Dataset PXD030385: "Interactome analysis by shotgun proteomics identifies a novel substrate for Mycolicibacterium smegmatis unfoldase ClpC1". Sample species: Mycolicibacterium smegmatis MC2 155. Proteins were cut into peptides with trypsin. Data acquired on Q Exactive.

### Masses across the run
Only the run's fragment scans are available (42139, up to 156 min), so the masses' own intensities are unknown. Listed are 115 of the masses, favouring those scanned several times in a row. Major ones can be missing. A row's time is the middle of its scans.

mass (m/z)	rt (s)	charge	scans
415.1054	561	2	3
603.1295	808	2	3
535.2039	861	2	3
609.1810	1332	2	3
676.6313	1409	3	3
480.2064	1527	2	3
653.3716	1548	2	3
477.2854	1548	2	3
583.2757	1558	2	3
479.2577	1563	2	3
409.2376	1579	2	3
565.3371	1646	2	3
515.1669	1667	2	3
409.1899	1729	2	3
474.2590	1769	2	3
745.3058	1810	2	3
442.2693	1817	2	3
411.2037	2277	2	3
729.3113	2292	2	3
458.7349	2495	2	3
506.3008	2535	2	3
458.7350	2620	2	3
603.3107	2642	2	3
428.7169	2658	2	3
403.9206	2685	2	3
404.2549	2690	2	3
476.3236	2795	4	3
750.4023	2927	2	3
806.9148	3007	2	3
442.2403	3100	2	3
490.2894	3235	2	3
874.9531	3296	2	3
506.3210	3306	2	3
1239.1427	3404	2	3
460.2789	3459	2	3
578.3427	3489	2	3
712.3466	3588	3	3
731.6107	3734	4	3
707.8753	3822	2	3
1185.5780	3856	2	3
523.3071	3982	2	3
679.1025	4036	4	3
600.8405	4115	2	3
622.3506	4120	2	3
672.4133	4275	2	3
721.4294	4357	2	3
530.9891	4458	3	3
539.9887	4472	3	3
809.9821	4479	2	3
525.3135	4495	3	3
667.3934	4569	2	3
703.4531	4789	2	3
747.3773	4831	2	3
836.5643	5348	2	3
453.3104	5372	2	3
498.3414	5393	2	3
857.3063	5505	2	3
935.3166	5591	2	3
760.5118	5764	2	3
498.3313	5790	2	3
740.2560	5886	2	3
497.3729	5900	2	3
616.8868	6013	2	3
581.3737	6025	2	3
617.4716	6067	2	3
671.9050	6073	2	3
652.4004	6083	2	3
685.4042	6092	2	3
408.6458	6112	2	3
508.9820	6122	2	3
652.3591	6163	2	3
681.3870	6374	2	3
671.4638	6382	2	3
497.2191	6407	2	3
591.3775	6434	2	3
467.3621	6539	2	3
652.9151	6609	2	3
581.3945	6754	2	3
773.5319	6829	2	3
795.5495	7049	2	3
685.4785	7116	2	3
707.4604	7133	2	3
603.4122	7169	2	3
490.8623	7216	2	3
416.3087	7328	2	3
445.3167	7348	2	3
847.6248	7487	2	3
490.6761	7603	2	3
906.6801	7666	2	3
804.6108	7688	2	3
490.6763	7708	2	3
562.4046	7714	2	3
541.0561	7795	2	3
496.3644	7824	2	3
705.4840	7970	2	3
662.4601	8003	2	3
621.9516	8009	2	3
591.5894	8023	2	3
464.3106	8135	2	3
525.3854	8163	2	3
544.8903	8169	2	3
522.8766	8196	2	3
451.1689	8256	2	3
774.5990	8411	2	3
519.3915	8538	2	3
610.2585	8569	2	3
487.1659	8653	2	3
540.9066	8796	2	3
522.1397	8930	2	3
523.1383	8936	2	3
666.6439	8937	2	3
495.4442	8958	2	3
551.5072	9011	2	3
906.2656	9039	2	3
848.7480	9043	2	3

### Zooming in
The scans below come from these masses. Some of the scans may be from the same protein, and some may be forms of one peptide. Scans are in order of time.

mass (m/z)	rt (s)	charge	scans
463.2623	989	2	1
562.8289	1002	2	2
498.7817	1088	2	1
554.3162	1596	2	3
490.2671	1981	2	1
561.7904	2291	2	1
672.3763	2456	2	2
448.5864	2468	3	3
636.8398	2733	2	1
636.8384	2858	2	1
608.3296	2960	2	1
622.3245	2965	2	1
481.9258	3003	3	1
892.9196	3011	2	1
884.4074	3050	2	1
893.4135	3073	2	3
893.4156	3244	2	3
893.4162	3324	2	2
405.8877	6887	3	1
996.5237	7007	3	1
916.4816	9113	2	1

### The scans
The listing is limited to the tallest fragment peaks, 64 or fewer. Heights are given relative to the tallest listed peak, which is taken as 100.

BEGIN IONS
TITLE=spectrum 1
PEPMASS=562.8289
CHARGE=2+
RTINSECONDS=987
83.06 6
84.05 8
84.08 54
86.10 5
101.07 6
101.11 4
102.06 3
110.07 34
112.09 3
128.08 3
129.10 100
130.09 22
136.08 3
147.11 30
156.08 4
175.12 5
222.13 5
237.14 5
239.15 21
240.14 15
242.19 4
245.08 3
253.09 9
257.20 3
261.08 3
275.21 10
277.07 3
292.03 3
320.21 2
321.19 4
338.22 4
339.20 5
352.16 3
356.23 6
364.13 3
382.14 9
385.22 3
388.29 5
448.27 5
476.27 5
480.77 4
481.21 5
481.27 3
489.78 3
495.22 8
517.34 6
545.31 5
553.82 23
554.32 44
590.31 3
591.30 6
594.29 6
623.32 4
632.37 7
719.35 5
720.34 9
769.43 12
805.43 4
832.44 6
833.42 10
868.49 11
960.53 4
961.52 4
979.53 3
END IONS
Peaks accounted for: [(129.10, "y1-H2O"), (84.08, "imm K-NH3"), (554.32, "prec-NH3^2"), (110.07, "imm H"), (147.11, "y1"), (553.82, "prec-H2O^2"), (130.09, "y1-NH3"), (239.15, "b2-H2O"), (240.14, "b2-NH3"), (769.43, "y6"), (868.49, "y7"), (833.42, "b7-NH3"), (275.21, "y2"), (382.14, "int(HDE)"), (253.09, "int(HD)"), (720.34, "b6-NH3"), (495.22, "int(HDEL)"), (84.05, "imm E-H2O"), (632.37, "y5"), (101.07, "a1"), (517.34, "y4"), (356.23, "b3"), (832.44, "b7-H2O"), (591.30, "b5-NH3"), (237.14, "int(VH)"), (339.20, "b3-NH3"), (476.27, "b4-NH3"), (388.29, "y3"), (481.21, "int(VHDE)"), (86.10, "imm L/I"), (719.35, "b6-H2O"), (242.19, "int(LK)"), (961.52, "b8-NH3"), (101.11, "imm K"), (960.53, "b8-H2O"), (480.77, "b8-H2O^2"), (338.22, "b3-H2O"), (590.31, "b5-H2O"), (364.13, "int(HDE-H2O)"), (102.06, "imm E"), (489.78, "b8^2"), (245.08, "int(DE)"), (352.16, "int(VHD)"), (257.20, "y2-H2O"), (385.22, "y6^2"), (481.27, "b8-NH3^2")]
Proposed sequence: QKVHDELKK
ID confidence: 0.99

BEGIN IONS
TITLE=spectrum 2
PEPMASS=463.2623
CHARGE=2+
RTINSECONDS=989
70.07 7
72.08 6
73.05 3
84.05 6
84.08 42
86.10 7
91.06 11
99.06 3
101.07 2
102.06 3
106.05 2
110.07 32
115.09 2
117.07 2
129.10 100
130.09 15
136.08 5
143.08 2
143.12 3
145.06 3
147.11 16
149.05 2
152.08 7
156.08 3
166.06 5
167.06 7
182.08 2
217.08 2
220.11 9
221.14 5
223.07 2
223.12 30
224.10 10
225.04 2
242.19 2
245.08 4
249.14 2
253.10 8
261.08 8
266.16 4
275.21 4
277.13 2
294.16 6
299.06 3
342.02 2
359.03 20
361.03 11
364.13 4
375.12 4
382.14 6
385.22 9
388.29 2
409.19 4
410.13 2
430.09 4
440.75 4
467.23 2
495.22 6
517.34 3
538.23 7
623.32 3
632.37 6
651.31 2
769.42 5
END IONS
Against scan 1, the neutral mass is about 199.13 Da lighter. Shared peaks include scan 1's y1, y2, y3, y4, y5, y6 and y6^2.
Peaks accounted for: [(129.10, "a1"), (84.08, "imm K-NH3"), (110.07, "imm H"), (147.11, "y1"), (130.09, "y1-NH3"), (385.22, "y6^2"), (253.10, "int(HD)"), (538.23, "b4"), (86.10, "imm L/I"), (632.37, "y5"), (84.05, "imm E-H2O"), (72.08, "imm V"), (382.14, "int(HDE)"), (294.16, "b2"), (495.22, "int(HDEL)"), (769.42, "y6"), (409.19, "b3"), (275.21, "y2"), (364.13, "int(HDE-H2O)"), (266.16, "a2"), (245.08, "int(DE)"), (102.06, "imm E"), (623.32, "a5"), (517.34, "y4"), (217.08, "int(DE-CO)"), (651.31, "b5"), (242.19, "int(LK)"), (388.29, "y3")]
Proposed sequence: [Carbamidomethyl]-VHDELKK
ID confidence: 0.90

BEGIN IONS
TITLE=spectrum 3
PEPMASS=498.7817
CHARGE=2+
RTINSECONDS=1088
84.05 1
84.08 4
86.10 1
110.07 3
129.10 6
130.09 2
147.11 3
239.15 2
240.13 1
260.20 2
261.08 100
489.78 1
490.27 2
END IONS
Peaks accounted for: [(129.10, "y1-H2O"), (84.08, "imm K-NH3"), (147.11, "y1"), (110.07, "imm H"), (130.09, "y1-NH3"), (490.27, "prec-NH3^2"), (239.15, "b2-H2O"), (260.20, "y2"), (86.10, "imm L/I"), (240.13, "b2-NH3"), (489.78, "prec-H2O^2"), (84.05, "imm E-H2O")]
Proposed sequence: QKVHDELK
ID confidence: 0.90

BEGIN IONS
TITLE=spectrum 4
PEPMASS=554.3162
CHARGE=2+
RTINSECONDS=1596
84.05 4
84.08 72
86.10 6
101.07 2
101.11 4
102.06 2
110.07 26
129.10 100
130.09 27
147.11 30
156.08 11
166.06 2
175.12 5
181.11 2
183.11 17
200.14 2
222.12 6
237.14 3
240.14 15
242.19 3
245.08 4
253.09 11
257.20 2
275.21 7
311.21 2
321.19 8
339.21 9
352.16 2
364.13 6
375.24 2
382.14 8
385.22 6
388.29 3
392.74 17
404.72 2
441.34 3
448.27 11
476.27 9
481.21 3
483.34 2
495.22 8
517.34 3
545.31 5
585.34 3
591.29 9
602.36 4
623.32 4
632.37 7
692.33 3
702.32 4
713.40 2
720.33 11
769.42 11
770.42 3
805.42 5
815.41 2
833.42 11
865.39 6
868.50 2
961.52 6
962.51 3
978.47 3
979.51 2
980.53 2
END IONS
Compared with scan 1, this peptide measures about 17.03 Da lighter. Recurring here: that scan's y1, y2, y3, y4, y5, y6, y6^2 and y7. Moved by the same mass: that scan's b3 to 339.21.
Peaks accounted for: [(129.10, "y1-H2O"), (84.08, "imm K-NH3"), (147.11, "y1"), (130.09, "y1-NH3"), (110.07, "imm H"), (240.14, "b2"), (448.27, "a4"), (720.33, "b6"), (833.42, "b7"), (253.09, "int(HD)"), (769.42, "y6"), (476.27, "b4"), (339.21, "b3"), (591.29, "b5"), (382.14, "int(HDE)"), (495.22, "int(HDEL)"), (321.19, "b3-H2O"), (275.21, "y2"), (632.37, "y5"), (86.10, "imm L/I"), (222.12, "b2-H2O"), (385.22, "y6^2"), (364.13, "int(HDE-H2O)"), (961.52, "b8"), (545.31, "prec-H2O^2"), (805.42, "a7"), (101.11, "imm K"), (84.05, "a1"), (702.32, "b6-H2O"), (245.08, "int(DE)"), (388.29, "y3"), (517.34, "y4"), (481.21, "int(VHDE)"), (237.14, "int(VH)"), (242.19, "int(LK)"), (868.50, "y7"), (102.06, "imm E"), (352.16, "b6-NH3^2"), (311.21, "a3"), (257.20, "y2-H2O"), (815.41, "b7-H2O"), (101.07, "imm Q")]
Proposed sequence: [Gln->pyro-Glu]-QKVHDELKK
ID confidence: 0.99

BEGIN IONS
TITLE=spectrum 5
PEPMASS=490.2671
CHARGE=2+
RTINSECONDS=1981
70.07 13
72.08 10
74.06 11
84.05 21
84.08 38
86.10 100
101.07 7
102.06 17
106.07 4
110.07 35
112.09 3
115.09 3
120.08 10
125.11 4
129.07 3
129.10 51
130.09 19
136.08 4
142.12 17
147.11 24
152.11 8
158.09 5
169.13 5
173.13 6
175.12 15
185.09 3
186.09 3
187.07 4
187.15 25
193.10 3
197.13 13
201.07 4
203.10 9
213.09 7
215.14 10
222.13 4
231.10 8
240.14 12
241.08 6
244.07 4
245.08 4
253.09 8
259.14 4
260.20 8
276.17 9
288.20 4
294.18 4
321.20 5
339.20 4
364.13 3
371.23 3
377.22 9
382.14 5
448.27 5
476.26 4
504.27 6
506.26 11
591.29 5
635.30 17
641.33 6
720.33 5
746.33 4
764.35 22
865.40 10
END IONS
Relative to scan 4, this peptide measures about 128.10 Da lighter. Recurring here: scan 4's b2, b3, b4, b5, b6 and y1. Moved by the same mass: scan 4's y3 to 260.20 (y2 here), y5 to 504.27 (y4 here), y6 to 641.33 (y5 here).
Peaks accounted for: [(86.10, "imm L/I"), (129.10, "y1-H2O"), (84.08, "imm K-NH3"), (110.07, "imm H"), (147.11, "y1"), (84.05, "a1"), (130.09, "y1-NH3"), (102.06, "imm E"), (240.14, "b2"), (72.08, "imm V"), (260.20, "y2"), (101.07, "imm Q"), (504.27, "y4"), (641.33, "y5"), (448.27, "a4"), (720.33, "b6"), (382.14, "int(HDE)"), (591.29, "b5"), (321.20, "b3-H2O"), (339.20, "b3"), (222.13, "b2-H2O"), (476.26, "b4"), (364.13, "int(HDE-H2O)"), (371.23, "y3-H2O")]
Proposed sequence: [Gln->pyro-Glu]-QKVHDELK
ID confidence: 0.99
Apparently also in the isolation window: LTEEETTR (2+), giving y1 175.12, b2 215.14, y2 276.17, y3 377.22, y4 506.26, y5 635.30, y6 764.35, y7 865.40

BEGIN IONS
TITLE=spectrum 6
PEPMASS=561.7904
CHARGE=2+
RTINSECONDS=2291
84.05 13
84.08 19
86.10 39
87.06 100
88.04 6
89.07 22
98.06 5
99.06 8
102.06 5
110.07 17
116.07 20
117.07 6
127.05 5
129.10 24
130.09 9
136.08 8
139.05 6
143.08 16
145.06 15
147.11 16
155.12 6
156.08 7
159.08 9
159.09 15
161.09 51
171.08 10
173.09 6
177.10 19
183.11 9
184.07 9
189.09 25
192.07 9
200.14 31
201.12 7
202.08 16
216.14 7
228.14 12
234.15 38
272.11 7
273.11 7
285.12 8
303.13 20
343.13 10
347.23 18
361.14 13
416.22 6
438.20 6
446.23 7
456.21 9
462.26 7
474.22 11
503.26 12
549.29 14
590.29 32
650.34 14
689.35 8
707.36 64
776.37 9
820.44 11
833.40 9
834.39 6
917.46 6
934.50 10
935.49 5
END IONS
Peaks accounted for: [(87.06, "imm N"), (707.36, "y7"), (161.09, "a2"), (86.10, "imm L/I"), (234.15, "y2"), (200.14, "int(NL-CO)"), (189.09, "b2"), (129.10, "y1-H2O"), (303.13, "b3"), (84.08, "imm K-NH3"), (347.23, "y3"), (202.08, "int(SN)"), (147.11, "y1"), (549.29, "y5"), (650.34, "y6"), (361.14, "int(GTSD)"), (228.14, "int(NL)"), (820.44, "y8"), (171.08, "b2-H2O"), (934.50, "y9"), (456.21, "b5-NH3"), (159.08, "int(GT)"), (183.11, "int(IS-H2O)"), (184.07, "int(SN-H2O)"), (130.09, "y1-NH3"), (689.35, "y7-H2O"), (285.12, "b3-H2O"), (216.14, "y2-H2O"), (462.26, "y4"), (201.12, "int(IS)"), (88.04, "imm D"), (416.22, "b4"), (917.46, "y9-NH3")]
Proposed sequence: TSNLGTSDISK
ID confidence: 0.99

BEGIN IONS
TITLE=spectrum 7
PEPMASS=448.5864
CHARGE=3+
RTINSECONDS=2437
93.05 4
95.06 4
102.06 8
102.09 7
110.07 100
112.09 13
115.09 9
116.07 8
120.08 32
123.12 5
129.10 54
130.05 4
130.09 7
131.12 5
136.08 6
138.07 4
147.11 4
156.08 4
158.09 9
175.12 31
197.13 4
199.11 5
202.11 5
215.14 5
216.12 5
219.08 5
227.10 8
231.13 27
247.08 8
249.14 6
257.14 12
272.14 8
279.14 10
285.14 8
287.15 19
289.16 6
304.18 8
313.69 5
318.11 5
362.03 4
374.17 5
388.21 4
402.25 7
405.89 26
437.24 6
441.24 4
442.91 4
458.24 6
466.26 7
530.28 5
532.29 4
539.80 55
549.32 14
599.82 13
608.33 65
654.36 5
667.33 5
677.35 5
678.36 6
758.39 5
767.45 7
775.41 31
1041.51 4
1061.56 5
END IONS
Peaks accounted for: [(110.07, "imm H"), (608.33, "y9^2"), (539.80, "y8^2"), (120.08, "imm F"), (175.12, "y1"), (775.41, "y6"), (405.89, "y9^3"), (549.32, "y4"), (599.82, "y9-NH3^2"), (112.09, "imm R-NH3"), (257.14, "int(HF-CO)"), (158.09, "y1-NH3"), (304.18, "int(FR)"), (227.10, "int(PE)"), (285.14, "int(HF)"), (102.06, "imm E"), (272.14, "y2-NH3"), (402.25, "y3"), (466.26, "y7^2"), (249.14, "b2-NH3"), (289.16, "y2"), (678.36, "y5"), (758.39, "y6-NH3"), (1061.56, "y8-NH3"), (374.17, "int(PEF)"), (530.28, "int(FRPE)"), (199.11, "int(PE-CO)"), (532.29, "y4-NH3"), (442.91, "prec-NH3^3"), (388.21, "y6^2"), (441.24, "int(HFR)")]
Proposed sequence: KHFRPEFLNR
ID confidence: 0.99

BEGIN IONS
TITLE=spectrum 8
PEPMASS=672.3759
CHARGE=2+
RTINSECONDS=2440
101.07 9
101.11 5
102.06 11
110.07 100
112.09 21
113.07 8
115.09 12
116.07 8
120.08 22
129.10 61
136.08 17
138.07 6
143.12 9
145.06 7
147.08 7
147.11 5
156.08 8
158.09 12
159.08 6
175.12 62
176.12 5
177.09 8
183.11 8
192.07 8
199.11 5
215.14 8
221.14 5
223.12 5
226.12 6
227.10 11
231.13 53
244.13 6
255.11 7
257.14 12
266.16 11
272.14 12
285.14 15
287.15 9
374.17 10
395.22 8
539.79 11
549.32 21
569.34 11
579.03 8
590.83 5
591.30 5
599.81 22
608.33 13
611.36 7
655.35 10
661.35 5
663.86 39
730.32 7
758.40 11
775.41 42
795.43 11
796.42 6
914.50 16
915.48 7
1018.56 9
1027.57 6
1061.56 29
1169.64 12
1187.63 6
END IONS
The same neutral mass as scan 7, at another charge and at about the same time. Shared peaks include scan 7's y1, y4, y6, y8^2 and y9^2.
Peaks accounted for: [(110.07, "imm H"), (175.12, "y1"), (775.41, "y6"), (663.86, "prec-NH3^2"), (1061.56, "y8-NH3"), (599.81, "y9-NH3^2"), (120.08, "imm F"), (112.09, "imm R-NH3"), (549.32, "y4"), (914.50, "y7-NH3"), (285.14, "int(HF)"), (608.33, "y9^2"), (257.14, "int(HF-CO)"), (158.09, "y1-NH3"), (272.14, "y2-NH3"), (1169.64, "b9"), (539.79, "y8^2"), (569.34, "b4"), (102.06, "imm E"), (266.16, "b2"), (795.43, "b6"), (758.40, "y6-NH3"), (227.10, "int(PE)"), (374.17, "int(PEF)"), (395.22, "b3-H2O"), (101.11, "a1"), (199.11, "int(PE-CO)")]
Proposed sequence: KHFRPEFLNR
ID confidence: 0.99

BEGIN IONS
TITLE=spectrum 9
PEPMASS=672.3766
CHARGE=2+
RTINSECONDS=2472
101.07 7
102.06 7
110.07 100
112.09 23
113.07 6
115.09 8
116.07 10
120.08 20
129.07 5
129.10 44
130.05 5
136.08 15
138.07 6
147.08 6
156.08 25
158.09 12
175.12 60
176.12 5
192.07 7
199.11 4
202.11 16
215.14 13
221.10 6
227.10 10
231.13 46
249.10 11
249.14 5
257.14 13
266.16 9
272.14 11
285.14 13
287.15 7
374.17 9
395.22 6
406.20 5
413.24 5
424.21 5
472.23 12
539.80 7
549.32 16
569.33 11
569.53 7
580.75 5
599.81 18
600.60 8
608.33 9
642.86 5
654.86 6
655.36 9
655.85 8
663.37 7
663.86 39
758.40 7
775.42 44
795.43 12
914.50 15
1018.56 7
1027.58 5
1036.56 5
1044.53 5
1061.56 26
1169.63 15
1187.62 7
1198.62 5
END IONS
Same neutral mass as scan 7, at another charge. Shared peaks include scan 7's y1, y4, y6, y8^2 and y9^2.
Peaks accounted for: [(110.07, "imm H"), (175.12, "y1"), (775.42, "y6"), (663.86, "prec-NH3^2"), (1061.56, "y8-NH3"), (112.09, "imm R-NH3"), (120.08, "imm F"), (599.81, "y9-NH3^2"), (549.32, "y4"), (1169.63, "b9"), (914.50, "y7-NH3"), (285.14, "int(HF)"), (257.14, "int(HF-CO)"), (795.43, "b6"), (158.09, "y1-NH3"), (272.14, "y2-NH3"), (569.33, "b4"), (227.10, "int(PE)"), (608.33, "y9^2"), (266.16, "b2"), (374.17, "int(PEF)"), (102.06, "imm E"), (539.80, "y8^2"), (758.40, "y6-NH3"), (663.37, "prec-H2O^2"), (395.22, "b3-H2O"), (176.12, "y1+i"), (249.14, "b2-NH3"), (413.24, "b3"), (1198.62, "y9-NH3"), (199.11, "int(PE-CO)")]
Proposed sequence: KHFRPEFLNR
ID confidence: 0.99

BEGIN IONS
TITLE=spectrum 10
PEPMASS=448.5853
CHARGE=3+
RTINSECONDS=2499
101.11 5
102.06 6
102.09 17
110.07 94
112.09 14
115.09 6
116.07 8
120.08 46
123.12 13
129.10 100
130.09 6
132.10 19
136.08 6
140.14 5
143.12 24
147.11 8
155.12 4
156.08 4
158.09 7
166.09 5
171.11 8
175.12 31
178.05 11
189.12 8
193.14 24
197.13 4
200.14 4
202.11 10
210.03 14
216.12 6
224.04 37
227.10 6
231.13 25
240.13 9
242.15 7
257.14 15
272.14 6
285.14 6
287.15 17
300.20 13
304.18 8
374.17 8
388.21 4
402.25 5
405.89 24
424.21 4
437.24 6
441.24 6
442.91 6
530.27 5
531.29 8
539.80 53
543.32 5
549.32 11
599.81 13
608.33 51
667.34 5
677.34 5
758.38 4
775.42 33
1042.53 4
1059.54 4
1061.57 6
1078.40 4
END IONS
The same neutral mass as scan 8, at another charge. The peaks in common include that scan's y1, y4, y6, y8^2 and y9^2.
Peaks accounted for: [(110.07, "imm H"), (539.80, "y8^2"), (608.33, "y9^2"), (120.08, "imm F"), (775.42, "y6"), (175.12, "y1"), (405.89, "y9^3"), (257.14, "int(HF-CO)"), (112.09, "imm R-NH3"), (599.81, "y9-NH3^2"), (549.32, "y4"), (304.18, "int(FR)"), (531.29, "y8-NH3^2"), (374.17, "int(PEF)"), (158.09, "y1-NH3"), (272.14, "y2-NH3"), (285.14, "int(HF)"), (227.10, "int(PE)"), (1061.57, "y8-NH3"), (442.91, "prec-NH3^3"), (441.24, "int(HFR)"), (102.06, "imm E"), (530.27, "int(FRPE)"), (402.25, "y3"), (101.11, "a1"), (388.21, "y6^2"), (758.38, "y6-NH3")]
Proposed sequence: KHFRPEFLNR
ID confidence: 0.99

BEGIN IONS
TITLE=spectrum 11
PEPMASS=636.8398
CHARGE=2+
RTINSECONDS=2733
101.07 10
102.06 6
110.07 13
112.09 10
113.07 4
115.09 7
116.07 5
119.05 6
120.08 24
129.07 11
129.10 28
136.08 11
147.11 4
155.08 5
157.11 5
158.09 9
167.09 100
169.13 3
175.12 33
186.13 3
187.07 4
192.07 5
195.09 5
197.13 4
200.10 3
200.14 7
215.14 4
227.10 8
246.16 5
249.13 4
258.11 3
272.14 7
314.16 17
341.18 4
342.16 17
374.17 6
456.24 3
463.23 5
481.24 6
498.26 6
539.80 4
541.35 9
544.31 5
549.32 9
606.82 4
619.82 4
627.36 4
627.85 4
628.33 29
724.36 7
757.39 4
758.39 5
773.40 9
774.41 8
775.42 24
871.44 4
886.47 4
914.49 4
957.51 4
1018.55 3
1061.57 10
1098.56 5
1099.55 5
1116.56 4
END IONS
Relative to scan 10, this peptide measures about 71.07 Da lighter. Recurring here: that scan's y1, y4, y6 and y8^2.
Peaks accounted for: [(167.09, "a1"), (175.12, "y1"), (628.33, "prec-NH3^2"), (775.42, "y6"), (120.08, "imm F"), (314.16, "a2"), (342.16, "b2"), (110.07, "imm H"), (112.09, "imm R-NH3"), (1061.57, "y8-NH3"), (158.09, "y1-NH3"), (549.32, "y4"), (227.10, "int(PE)"), (724.36, "b5"), (272.14, "y2-NH3"), (102.06, "imm E"), (481.24, "b3-NH3"), (498.26, "b3"), (374.17, "int(PEF)"), (758.39, "y6-NH3"), (1098.56, "b8"), (195.09, "b1"), (157.11, "y1-H2O"), (914.49, "y7-NH3"), (539.80, "y8^2")]
Proposed sequence: [Carbamidomethyl]-HFRPEFLNR
ID confidence: 0.85

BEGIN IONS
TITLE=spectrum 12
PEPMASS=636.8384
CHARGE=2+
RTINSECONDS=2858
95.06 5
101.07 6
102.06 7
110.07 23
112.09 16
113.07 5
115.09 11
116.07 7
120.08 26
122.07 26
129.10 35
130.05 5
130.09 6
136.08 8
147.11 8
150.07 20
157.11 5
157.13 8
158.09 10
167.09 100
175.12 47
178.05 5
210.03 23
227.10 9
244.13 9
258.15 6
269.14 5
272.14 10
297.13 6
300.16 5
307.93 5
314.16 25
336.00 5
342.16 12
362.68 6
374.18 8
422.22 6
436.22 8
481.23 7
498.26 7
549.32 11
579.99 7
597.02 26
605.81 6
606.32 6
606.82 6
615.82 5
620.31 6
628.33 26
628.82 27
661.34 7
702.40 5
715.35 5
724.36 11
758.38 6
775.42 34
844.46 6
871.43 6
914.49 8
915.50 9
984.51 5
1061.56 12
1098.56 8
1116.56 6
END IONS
The same precursor as scan 11, but 2 min later. Shared peaks include scan 11's b2, b3, b5, b8, y1, y4 and y6.
Peaks accounted for: [(167.09, "a1"), (175.12, "y1"), (775.42, "y6"), (628.82, "prec-NH3^2+i"), (120.08, "imm F"), (628.33, "prec-NH3^2"), (314.16, "a2"), (110.07, "imm H"), (112.09, "imm R-NH3"), (342.16, "b2"), (1061.56, "y8-NH3"), (549.32, "y4"), (724.36, "b5"), (158.09, "y1-NH3"), (272.14, "y2-NH3"), (227.10, "int(PE)"), (436.22, "b6^2"), (1098.56, "b8"), (914.49, "y7-NH3"), (374.18, "int(PEF)"), (661.34, "y5-NH3"), (481.23, "b3-NH3"), (102.06, "imm E"), (498.26, "b3"), (758.38, "y6-NH3"), (871.43, "b6"), (362.68, "b5^2"), (157.11, "y1-H2O"), (984.51, "b7")]
Proposed sequence: [Carbamidomethyl]-HFRPEFLNR
ID confidence: 0.70
Alternative assignments: H[Carbamidomethyl]FRPEFLNR (confidence 0.05)

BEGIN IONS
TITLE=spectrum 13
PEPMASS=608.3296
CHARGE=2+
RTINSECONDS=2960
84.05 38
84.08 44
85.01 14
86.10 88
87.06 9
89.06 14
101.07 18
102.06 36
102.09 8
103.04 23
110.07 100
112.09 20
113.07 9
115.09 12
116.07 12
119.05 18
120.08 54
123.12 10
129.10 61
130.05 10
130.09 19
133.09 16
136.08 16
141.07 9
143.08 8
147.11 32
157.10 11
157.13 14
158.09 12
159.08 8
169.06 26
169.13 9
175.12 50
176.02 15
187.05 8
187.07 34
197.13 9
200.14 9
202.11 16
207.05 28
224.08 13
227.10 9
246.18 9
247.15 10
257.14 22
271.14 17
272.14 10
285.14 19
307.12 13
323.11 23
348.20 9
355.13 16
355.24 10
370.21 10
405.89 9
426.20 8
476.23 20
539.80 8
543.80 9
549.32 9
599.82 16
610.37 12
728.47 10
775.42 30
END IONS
Relative to scan 11, the neutral mass is about 57.02 Da lighter. Recurring here: that scan's y1, y4, y6 and y8^2. Shifted by that mass: that scan's b2 to 285.14.
Peaks accounted for: [(110.07, "imm H"), (86.10, "imm L/I"), (120.08, "imm F"), (175.12, "y1"), (84.05, "imm E-H2O"), (102.06, "imm E"), (775.42, "y6"), (257.14, "a2"), (112.09, "imm R-NH3"), (285.14, "b2"), (599.82, "prec-NH3^2"), (158.09, "y1-NH3"), (272.14, "y2-NH3"), (549.32, "y4"), (87.06, "imm N"), (539.80, "y8^2")]
Proposed sequence: HFRPEFLNR
ID confidence: 0.98

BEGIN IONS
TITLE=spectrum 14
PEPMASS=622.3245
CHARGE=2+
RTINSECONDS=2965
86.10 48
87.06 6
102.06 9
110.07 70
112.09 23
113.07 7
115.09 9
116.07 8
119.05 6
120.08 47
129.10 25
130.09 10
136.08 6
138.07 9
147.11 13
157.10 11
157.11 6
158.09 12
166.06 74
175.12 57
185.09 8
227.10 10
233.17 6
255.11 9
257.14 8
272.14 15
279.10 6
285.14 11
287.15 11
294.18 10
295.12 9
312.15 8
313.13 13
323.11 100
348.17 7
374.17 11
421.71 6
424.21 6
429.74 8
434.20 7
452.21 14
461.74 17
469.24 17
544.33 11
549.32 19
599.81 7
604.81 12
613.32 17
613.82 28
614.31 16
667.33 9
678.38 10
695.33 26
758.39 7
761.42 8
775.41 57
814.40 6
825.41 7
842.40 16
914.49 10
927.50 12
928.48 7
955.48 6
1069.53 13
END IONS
Relative to scan 13, this peptide measures about 27.99 Da heavier. Recurring here: scan 13's y1, y4 and y6. Shifted by that mass: scan 13's b2 to 313.13.
Peaks accounted for: [(166.06, "b1"), (110.07, "imm H"), (175.12, "y1"), (775.41, "y6"), (86.10, "imm L/I"), (120.08, "imm F"), (695.33, "b5"), (112.09, "imm R-NH3"), (549.32, "y4"), (469.24, "b3"), (613.32, "prec-H2O^2"), (842.40, "b6"), (272.14, "y2-NH3"), (452.21, "b3-NH3"), (313.13, "b2"), (1069.53, "b8"), (927.50, "a7"), (158.09, "y1-NH3"), (374.17, "int(PEF)"), (285.14, "a2"), (914.49, "y7-NH3"), (227.10, "int(PE)"), (138.07, "a1"), (667.33, "a5"), (295.12, "b2-H2O"), (102.06, "imm E"), (758.39, "y6-NH3"), (348.17, "b5^2"), (87.06, "imm N"), (421.71, "b6^2"), (157.11, "y1-H2O"), (814.40, "a6"), (955.48, "b7")]
Proposed sequence: [Formyl]-HFRPEFLNR
ID confidence: 0.90

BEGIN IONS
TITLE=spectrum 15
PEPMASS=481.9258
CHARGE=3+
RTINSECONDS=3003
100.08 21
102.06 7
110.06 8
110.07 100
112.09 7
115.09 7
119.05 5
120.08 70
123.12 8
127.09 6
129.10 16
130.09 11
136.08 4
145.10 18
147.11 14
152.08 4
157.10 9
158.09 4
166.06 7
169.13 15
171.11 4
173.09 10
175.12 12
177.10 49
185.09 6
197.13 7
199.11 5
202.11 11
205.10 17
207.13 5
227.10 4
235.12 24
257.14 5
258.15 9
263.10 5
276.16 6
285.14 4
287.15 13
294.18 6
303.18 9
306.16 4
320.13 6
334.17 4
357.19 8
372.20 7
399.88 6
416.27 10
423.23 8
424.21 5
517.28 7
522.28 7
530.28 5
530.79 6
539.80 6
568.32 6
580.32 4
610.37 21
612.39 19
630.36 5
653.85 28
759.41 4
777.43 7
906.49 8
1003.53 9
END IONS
Compared with scan 13, this peptide measures about 228.11 Da heavier. Shared peaks include scan 13's b2. Moved by the same mass, divided by the ion's charge: scan 13's y4 to 777.43 (y6 here), y6 to 1003.53 (y8 here), y8^2 to 653.85 (y10^2 here).
Peaks accounted for: [(110.07, "imm H"), (120.08, "imm F"), (653.85, "y10^2"), (1003.53, "y8"), (423.23, "b3-H2O"), (777.43, "y6"), (517.28, "y4"), (102.06, "imm E"), (112.09, "imm R-NH3"), (630.36, "y5"), (257.14, "a2"), (424.21, "b3-NH3"), (530.28, "int(FRPE)"), (285.14, "b2"), (334.17, "b5^2"), (580.32, "y9^2")]
Proposed sequence: HFRPEFLNRID
ID confidence: 0.85

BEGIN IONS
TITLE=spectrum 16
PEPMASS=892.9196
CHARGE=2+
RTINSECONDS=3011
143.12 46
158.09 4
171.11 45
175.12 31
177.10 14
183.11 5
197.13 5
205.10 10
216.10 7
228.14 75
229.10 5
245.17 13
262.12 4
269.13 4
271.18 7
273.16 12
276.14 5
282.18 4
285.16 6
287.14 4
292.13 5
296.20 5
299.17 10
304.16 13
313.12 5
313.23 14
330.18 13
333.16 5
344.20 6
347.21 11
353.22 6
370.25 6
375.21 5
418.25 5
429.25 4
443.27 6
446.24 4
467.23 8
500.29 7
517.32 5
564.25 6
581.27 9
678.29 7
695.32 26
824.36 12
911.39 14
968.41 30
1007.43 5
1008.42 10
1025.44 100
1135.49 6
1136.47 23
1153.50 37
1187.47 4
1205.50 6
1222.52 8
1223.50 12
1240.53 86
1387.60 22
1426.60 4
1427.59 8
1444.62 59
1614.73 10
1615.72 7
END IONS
Peaks accounted for: [(1025.44, "y9"), (1240.53, "y11"), (228.14, "b3"), (1444.62, "y13"), (143.12, "a2"), (171.11, "b2"), (1153.50, "y10"), (175.12, "y1"), (968.41, "y8"), (695.32, "y5"), (1136.47, "y10-NH3"), (1387.60, "y12"), (911.39, "y7"), (177.10, "int(GF-CO)"), (304.16, "y2"), (1223.50, "y11-NH3"), (824.36, "y6"), (1614.73, "y15"), (1008.42, "y9-NH3"), (205.10, "int(GF)"), (581.27, "y4"), (1222.52, "y11-H2O"), (467.23, "y3"), (1427.59, "y13-NH3"), (678.29, "y5-NH3"), (216.10, "int(SQ)"), (564.25, "y4-NH3"), (1135.49, "y10-H2O"), (292.13, "int(GFS)"), (1007.43, "y9-H2O"), (375.21, "int(GLGF)"), (229.10, "int(NN)"), (1426.60, "y13-H2O"), (158.09, "y1-NH3"), (287.14, "y2-NH3")]
Proposed sequence: AVGLGFSQGGSENNYER
ID confidence: 0.99

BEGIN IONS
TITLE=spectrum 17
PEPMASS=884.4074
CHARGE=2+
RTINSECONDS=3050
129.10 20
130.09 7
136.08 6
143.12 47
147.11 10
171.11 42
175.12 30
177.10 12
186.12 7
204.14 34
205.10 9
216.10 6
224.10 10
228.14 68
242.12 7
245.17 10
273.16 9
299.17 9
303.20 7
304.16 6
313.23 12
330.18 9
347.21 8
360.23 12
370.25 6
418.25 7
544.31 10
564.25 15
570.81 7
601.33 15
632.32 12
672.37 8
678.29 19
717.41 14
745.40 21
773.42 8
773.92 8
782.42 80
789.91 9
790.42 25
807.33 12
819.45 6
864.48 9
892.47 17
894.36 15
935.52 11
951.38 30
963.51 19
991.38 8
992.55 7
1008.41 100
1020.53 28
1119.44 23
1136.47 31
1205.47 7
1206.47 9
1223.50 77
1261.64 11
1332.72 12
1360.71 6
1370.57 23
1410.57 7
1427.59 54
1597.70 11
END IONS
Compared with scan 16, the neutral mass is about 17.02 Da lighter. The peaks in common include scan 16's b2, b3, y1 and y2. Shifted by that mass: scan 16's y4 to 564.25, y5 to 678.29, y6 to 807.33, y8 to 951.38, y9 to 1008.41.
Peaks accounted for: [(1008.41, "y9"), (1223.50, "y11"), (228.14, "b3"), (1427.59, "y13"), (143.12, "a2"), (171.11, "b2"), (1136.47, "y10"), (951.38, "y8"), (175.12, "y1"), (1370.57, "y12"), (1119.44, "y10-NH3"), (678.29, "y5"), (564.25, "y4"), (807.33, "y6"), (177.10, "int(GF-CO)"), (1597.70, "y15"), (1206.47, "y11-NH3"), (205.10, "int(GF)"), (991.38, "y9-NH3"), (1410.57, "y13-NH3"), (136.08, "imm Y"), (216.10, "int(SQ)"), (304.16, "y2")]
Proposed sequence: AVGLGFSQGGSENN[Ammonia-loss]YER
ID confidence: 0.65
Alternative assignments: AVGLGFSQGGSEN[Ammonia-loss]NYER (confidence 0.05)

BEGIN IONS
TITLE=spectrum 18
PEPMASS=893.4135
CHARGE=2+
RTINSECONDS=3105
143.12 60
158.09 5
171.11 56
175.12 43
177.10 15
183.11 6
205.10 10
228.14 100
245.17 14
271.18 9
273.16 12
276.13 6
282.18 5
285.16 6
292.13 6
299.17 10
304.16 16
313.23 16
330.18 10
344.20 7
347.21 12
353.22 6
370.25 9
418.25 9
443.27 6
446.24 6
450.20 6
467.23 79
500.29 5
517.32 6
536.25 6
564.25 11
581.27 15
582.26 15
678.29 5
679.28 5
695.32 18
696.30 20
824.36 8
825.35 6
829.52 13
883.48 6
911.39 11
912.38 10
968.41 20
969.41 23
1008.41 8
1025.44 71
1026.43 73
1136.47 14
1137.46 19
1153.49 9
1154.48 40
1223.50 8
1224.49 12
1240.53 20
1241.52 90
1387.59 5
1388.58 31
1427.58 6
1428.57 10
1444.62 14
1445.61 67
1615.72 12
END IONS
Peaks accounted for: [(228.14, "b3"), (1241.52, "y11"), (467.23, "y3"), (1026.43, "y9"), (1445.61, "y13"), (143.12, "a2"), (171.11, "b2"), (175.12, "y1"), (1154.48, "y10"), (1388.58, "y12"), (969.41, "y8"), (696.30, "y5"), (1137.46, "y10-NH3"), (304.16, "y2"), (582.26, "y4"), (177.10, "int(GF-CO)"), (1136.47, "y10-H2O"), (1615.72, "y15"), (1224.49, "y11-NH3"), (564.25, "y4-H2O"), (205.10, "int(GF)"), (1428.57, "y13-NH3"), (912.38, "y7"), (1223.50, "y11-H2O"), (1008.41, "y9-H2O"), (825.35, "y6"), (1427.58, "y13-H2O"), (450.20, "y3-NH3"), (678.29, "y5-H2O"), (679.28, "y5-NH3"), (158.09, "y1-NH3")]
Proposed sequence: AVGLGFSQGGSENN[Deamidated]YER
ID confidence: 0.45
Alternative assignments: AVGLGFSQGGSEN[Deamidated]NYER (confidence 0.25); AVGLGFSQ[Deamidated]GGSENNYER (confidence 0.20)

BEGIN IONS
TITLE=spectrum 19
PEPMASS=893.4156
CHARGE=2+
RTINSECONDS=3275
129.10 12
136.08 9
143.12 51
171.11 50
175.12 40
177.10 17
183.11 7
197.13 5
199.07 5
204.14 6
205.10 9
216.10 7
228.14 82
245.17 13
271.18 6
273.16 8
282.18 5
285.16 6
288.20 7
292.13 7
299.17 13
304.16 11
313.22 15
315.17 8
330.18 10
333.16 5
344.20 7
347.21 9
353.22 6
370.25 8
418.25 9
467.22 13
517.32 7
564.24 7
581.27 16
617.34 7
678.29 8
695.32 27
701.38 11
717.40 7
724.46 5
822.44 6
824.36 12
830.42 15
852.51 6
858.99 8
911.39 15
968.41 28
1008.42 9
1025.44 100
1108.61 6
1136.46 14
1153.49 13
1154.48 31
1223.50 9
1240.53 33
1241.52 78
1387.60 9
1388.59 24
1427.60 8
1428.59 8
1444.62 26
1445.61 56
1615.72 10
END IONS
Peaks accounted for: [(1025.44, "y9"), (228.14, "b3"), (1241.52, "y11"), (1445.61, "y13"), (143.12, "a2"), (171.11, "b2"), (175.12, "y1"), (1154.48, "y10"), (968.41, "y8"), (695.32, "y5"), (1388.59, "y12"), (177.10, "int(GF-CO)"), (581.27, "y4"), (911.39, "y7"), (1136.46, "y10-H2O"), (467.22, "y3"), (824.36, "y6"), (304.16, "y2"), (1615.72, "y15"), (1008.42, "y9-NH3"), (136.08, "imm Y"), (1223.50, "y11-H2O"), (205.10, "int(GF)"), (1428.59, "y13-NH3"), (1427.60, "y13-H2O"), (678.29, "y5-NH3"), (292.13, "int(GFS)"), (564.24, "y4-NH3")]
Proposed sequence: AVGLGFSQ[Deamidated]GGSENNYER
ID confidence: 0.50
Alternative assignments: AVGLGFSQGGSENNYER picked at isotope +1 (confidence 0.40)

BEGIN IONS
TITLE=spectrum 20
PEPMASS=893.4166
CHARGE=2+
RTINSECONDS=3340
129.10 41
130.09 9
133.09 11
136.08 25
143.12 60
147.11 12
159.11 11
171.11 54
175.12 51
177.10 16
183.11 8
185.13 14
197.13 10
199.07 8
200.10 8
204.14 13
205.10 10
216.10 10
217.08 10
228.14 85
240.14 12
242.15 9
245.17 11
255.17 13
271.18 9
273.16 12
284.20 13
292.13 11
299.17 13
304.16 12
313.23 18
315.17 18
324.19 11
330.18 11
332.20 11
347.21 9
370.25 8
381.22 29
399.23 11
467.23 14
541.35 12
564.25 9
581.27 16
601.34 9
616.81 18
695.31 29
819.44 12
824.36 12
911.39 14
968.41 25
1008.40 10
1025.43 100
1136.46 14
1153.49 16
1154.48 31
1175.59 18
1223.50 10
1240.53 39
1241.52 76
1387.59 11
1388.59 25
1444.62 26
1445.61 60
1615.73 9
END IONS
Peaks accounted for: [(1025.43, "y9"), (228.14, "b3"), (143.12, "a2"), (171.11, "b2"), (175.12, "y1"), (1240.53, "y11"), (695.31, "y5"), (1444.62, "y13"), (136.08, "imm Y"), (1388.59, "y12+i"), (968.41, "y8"), (177.10, "int(GF-CO)"), (581.27, "y4"), (1153.49, "y10"), (467.23, "y3"), (911.39, "y7"), (1136.46, "y10-NH3"), (304.16, "y2"), (824.36, "y6"), (1387.59, "y12"), (292.13, "int(GFS)"), (1223.50, "y11-NH3"), (216.10, "int(SQ)"), (217.08, "int(SE)"), (205.10, "int(GF)"), (1008.40, "y9-NH3"), (564.25, "y4-NH3"), (199.07, "int(SE-H2O)")]
Proposed sequence: AVGLGFSQGGSENNYER picked at isotope +1
ID confidence: 0.50

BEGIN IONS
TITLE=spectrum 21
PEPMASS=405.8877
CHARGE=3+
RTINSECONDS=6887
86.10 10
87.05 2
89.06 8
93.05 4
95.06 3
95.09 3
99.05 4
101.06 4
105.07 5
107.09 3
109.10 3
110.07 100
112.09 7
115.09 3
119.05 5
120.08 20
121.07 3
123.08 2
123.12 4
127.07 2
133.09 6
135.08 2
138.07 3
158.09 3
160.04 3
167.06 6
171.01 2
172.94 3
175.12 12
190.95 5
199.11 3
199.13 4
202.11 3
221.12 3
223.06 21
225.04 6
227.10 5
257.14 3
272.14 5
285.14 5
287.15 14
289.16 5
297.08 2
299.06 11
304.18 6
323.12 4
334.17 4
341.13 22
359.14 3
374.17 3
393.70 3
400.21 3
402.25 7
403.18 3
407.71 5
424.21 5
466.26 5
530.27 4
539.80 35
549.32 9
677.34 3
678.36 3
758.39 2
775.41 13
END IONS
Same neutral mass as scan 13, at another charge, but 65 min later. Recurring here: scan 13's b2, y1, y4, y6 and y8^2.
Peaks accounted for: [(110.07, "imm H"), (539.80, "y8^2"), (120.08, "imm F"), (775.41, "y6"), (175.12, "y1"), (86.10, "imm L/I"), (549.32, "y4"), (402.25, "y3"), (112.09, "imm R-NH3"), (304.18, "int(FR)"), (289.16, "y2"), (424.21, "b3-NH3"), (285.14, "b2"), (272.14, "y2-NH3"), (466.26, "y7^2"), (407.71, "b6^2"), (227.10, "int(PE)"), (334.17, "b5^2"), (530.27, "int(FRPE)"), (257.14, "a2"), (678.36, "y5"), (221.12, "b3^2"), (400.21, "prec-NH3^3"), (374.17, "int(PEF)"), (199.11, "int(PE-CO)"), (158.09, "y1-NH3"), (758.39, "y6-NH3")]
Proposed sequence: HFRPEFLNR
ID confidence: 0.99

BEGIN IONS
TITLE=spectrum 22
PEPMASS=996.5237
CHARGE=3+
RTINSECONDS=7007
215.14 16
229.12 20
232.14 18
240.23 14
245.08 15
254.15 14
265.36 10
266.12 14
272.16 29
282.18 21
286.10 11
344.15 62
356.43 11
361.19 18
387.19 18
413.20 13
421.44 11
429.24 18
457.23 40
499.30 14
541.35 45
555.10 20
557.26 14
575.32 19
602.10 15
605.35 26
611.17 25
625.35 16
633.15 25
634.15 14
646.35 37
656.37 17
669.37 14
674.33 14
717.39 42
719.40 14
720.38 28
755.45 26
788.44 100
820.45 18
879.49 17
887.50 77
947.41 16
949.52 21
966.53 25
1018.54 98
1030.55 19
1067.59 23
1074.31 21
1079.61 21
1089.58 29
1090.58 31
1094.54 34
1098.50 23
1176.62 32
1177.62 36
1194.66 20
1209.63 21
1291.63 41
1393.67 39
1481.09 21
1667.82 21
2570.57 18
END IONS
Peaks accounted for: [(344.15, "b3"), (541.35, "y5-CH4SO"), (457.23, "b4"), (1177.62, "b10-NH3"), (1094.54, "y9"), (720.38, "y6"), (605.35, "y5"), (1209.63, "y20^2"), (1667.82, "b14"), (1194.66, "b10"), (229.12, "b2"), (232.14, "y2"), (429.24, "a4"), (656.37, "y6-CH4SO"), (669.37, "b6"), (413.20, "int(FHQ)")]
Proposed sequence: IDDIIVFHQLTQDEIIQM[Oxidation]VDLM[Oxidation]IGR
ID confidence: 0.90

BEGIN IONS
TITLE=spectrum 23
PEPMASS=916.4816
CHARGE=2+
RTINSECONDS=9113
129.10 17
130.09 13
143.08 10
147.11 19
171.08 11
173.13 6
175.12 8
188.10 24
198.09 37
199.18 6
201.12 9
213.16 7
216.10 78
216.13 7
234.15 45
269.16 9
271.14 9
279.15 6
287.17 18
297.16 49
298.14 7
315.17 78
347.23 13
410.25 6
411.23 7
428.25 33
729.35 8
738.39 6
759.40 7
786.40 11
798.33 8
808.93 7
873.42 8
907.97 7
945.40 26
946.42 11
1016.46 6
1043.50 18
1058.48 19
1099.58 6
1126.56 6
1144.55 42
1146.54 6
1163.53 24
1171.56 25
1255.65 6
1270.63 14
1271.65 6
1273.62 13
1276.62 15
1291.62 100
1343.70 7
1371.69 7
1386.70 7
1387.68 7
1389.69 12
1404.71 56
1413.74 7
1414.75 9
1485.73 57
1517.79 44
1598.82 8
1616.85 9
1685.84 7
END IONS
Against scan 6, this peptide measures about 709.38 Da heavier. The peaks in common include scan 6's y1, y2 and y3.
Peaks accounted for: [(1291.62, "y12"), (315.17, "b3"), (216.10, "b2"), (1485.73, "b14"), (1404.71, "y13"), (297.16, "b3-H2O"), (234.15, "y2"), (1517.79, "y14"), (1144.55, "y11"), (198.09, "b2-H2O"), (428.25, "b4"), (188.10, "a2"), (147.11, "y1"), (287.17, "a3"), (1043.50, "y10"), (129.10, "y1-H2O"), (347.23, "y3"), (130.09, "y1-NH3"), (1273.62, "y12-H2O"), (1616.85, "y15"), (201.12, "int(TV)"), (729.35, "y7"), (1598.82, "b15"), (759.40, "y14^2"), (907.97, "prec-NH3^2"), (213.16, "int(VL)"), (1386.70, "y13-H2O"), (298.14, "b3-NH3"), (216.13, "y2-H2O"), (1685.84, "b16"), (1387.68, "y13-NH3"), (808.93, "y15^2"), (411.23, "b4-NH3"), (410.25, "b4-H2O"), (173.13, "int(TV-CO)")]
Proposed sequence: NTVLIFTSNLGTSDISK plus a sodium ion in place of a proton (+21.982 Da), site not determined
ID confidence: 0.90

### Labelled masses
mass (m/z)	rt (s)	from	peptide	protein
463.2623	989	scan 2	[Carbamidomethyl]-VHDELKK	clpC1
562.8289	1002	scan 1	QKVHDELKK	clpC1
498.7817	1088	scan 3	QKVHDELK	clpC1
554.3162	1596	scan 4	[Gln->pyro-Glu]-QKVHDELKK	clpC1
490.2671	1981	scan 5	[Gln->pyro-Glu]-QKVHDELK	clpC1
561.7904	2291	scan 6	TSNLGTSDISK	clpC1
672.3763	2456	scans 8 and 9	KHFRPEFLNR	clpC1
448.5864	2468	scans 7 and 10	KHFRPEFLNR	clpC1
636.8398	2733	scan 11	[Carbamidomethyl]-HFRPEFLNR	clpC1
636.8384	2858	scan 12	[Carbamidomethyl]-HFRPEFLNR (uncertain)	clpC1, if the peptide is right
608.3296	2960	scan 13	HFRPEFLNR	clpC1
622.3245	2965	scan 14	[Formyl]-HFRPEFLNR	clpC1
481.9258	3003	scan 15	HFRPEFLNRID	clpC1
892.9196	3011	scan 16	AVGLGFSQGGSENNYER	clpC1
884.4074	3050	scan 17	AVGLGFSQGGSENN[Ammonia-loss]YER (uncertain)	clpC1, if the peptide is right
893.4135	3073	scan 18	AVGLGFSQGGSENN[Deamidated]YER (site uncertain)	clpC1
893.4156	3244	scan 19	AVGLGFSQ[Deamidated]GGSENNYER (uncertain)	clpC1
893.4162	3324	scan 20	AVGLGFSQGGSENNYER picked at isotope +1 (uncertain)	clpC1, if the peptide is right
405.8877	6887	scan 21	HFRPEFLNR	clpC1
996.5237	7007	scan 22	IDDIIVFHQLTQDEIIQM[Oxidation]VDLM[Oxidation]IGR	clpC1
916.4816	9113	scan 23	NTVLIFTSNLGTSDISK, carrying a sodium ion in place of a proton (+21.982 Da) at an undetermined site	clpC1

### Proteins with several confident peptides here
- Scans 1, 2, 3, 4, 5, 6, 7, 8, 9, 10, 11, 13, 14, 15, 16, 18, 19, 21, 22 and 23: 10 peptides of ATP-dependent Clp protease ATP-binding subunit ClpC1 (clpC1, A0R574). These scans cover residues 659-692 and 695-737 of its 848 residues. Scans 12, 17 and 20 may belong here too.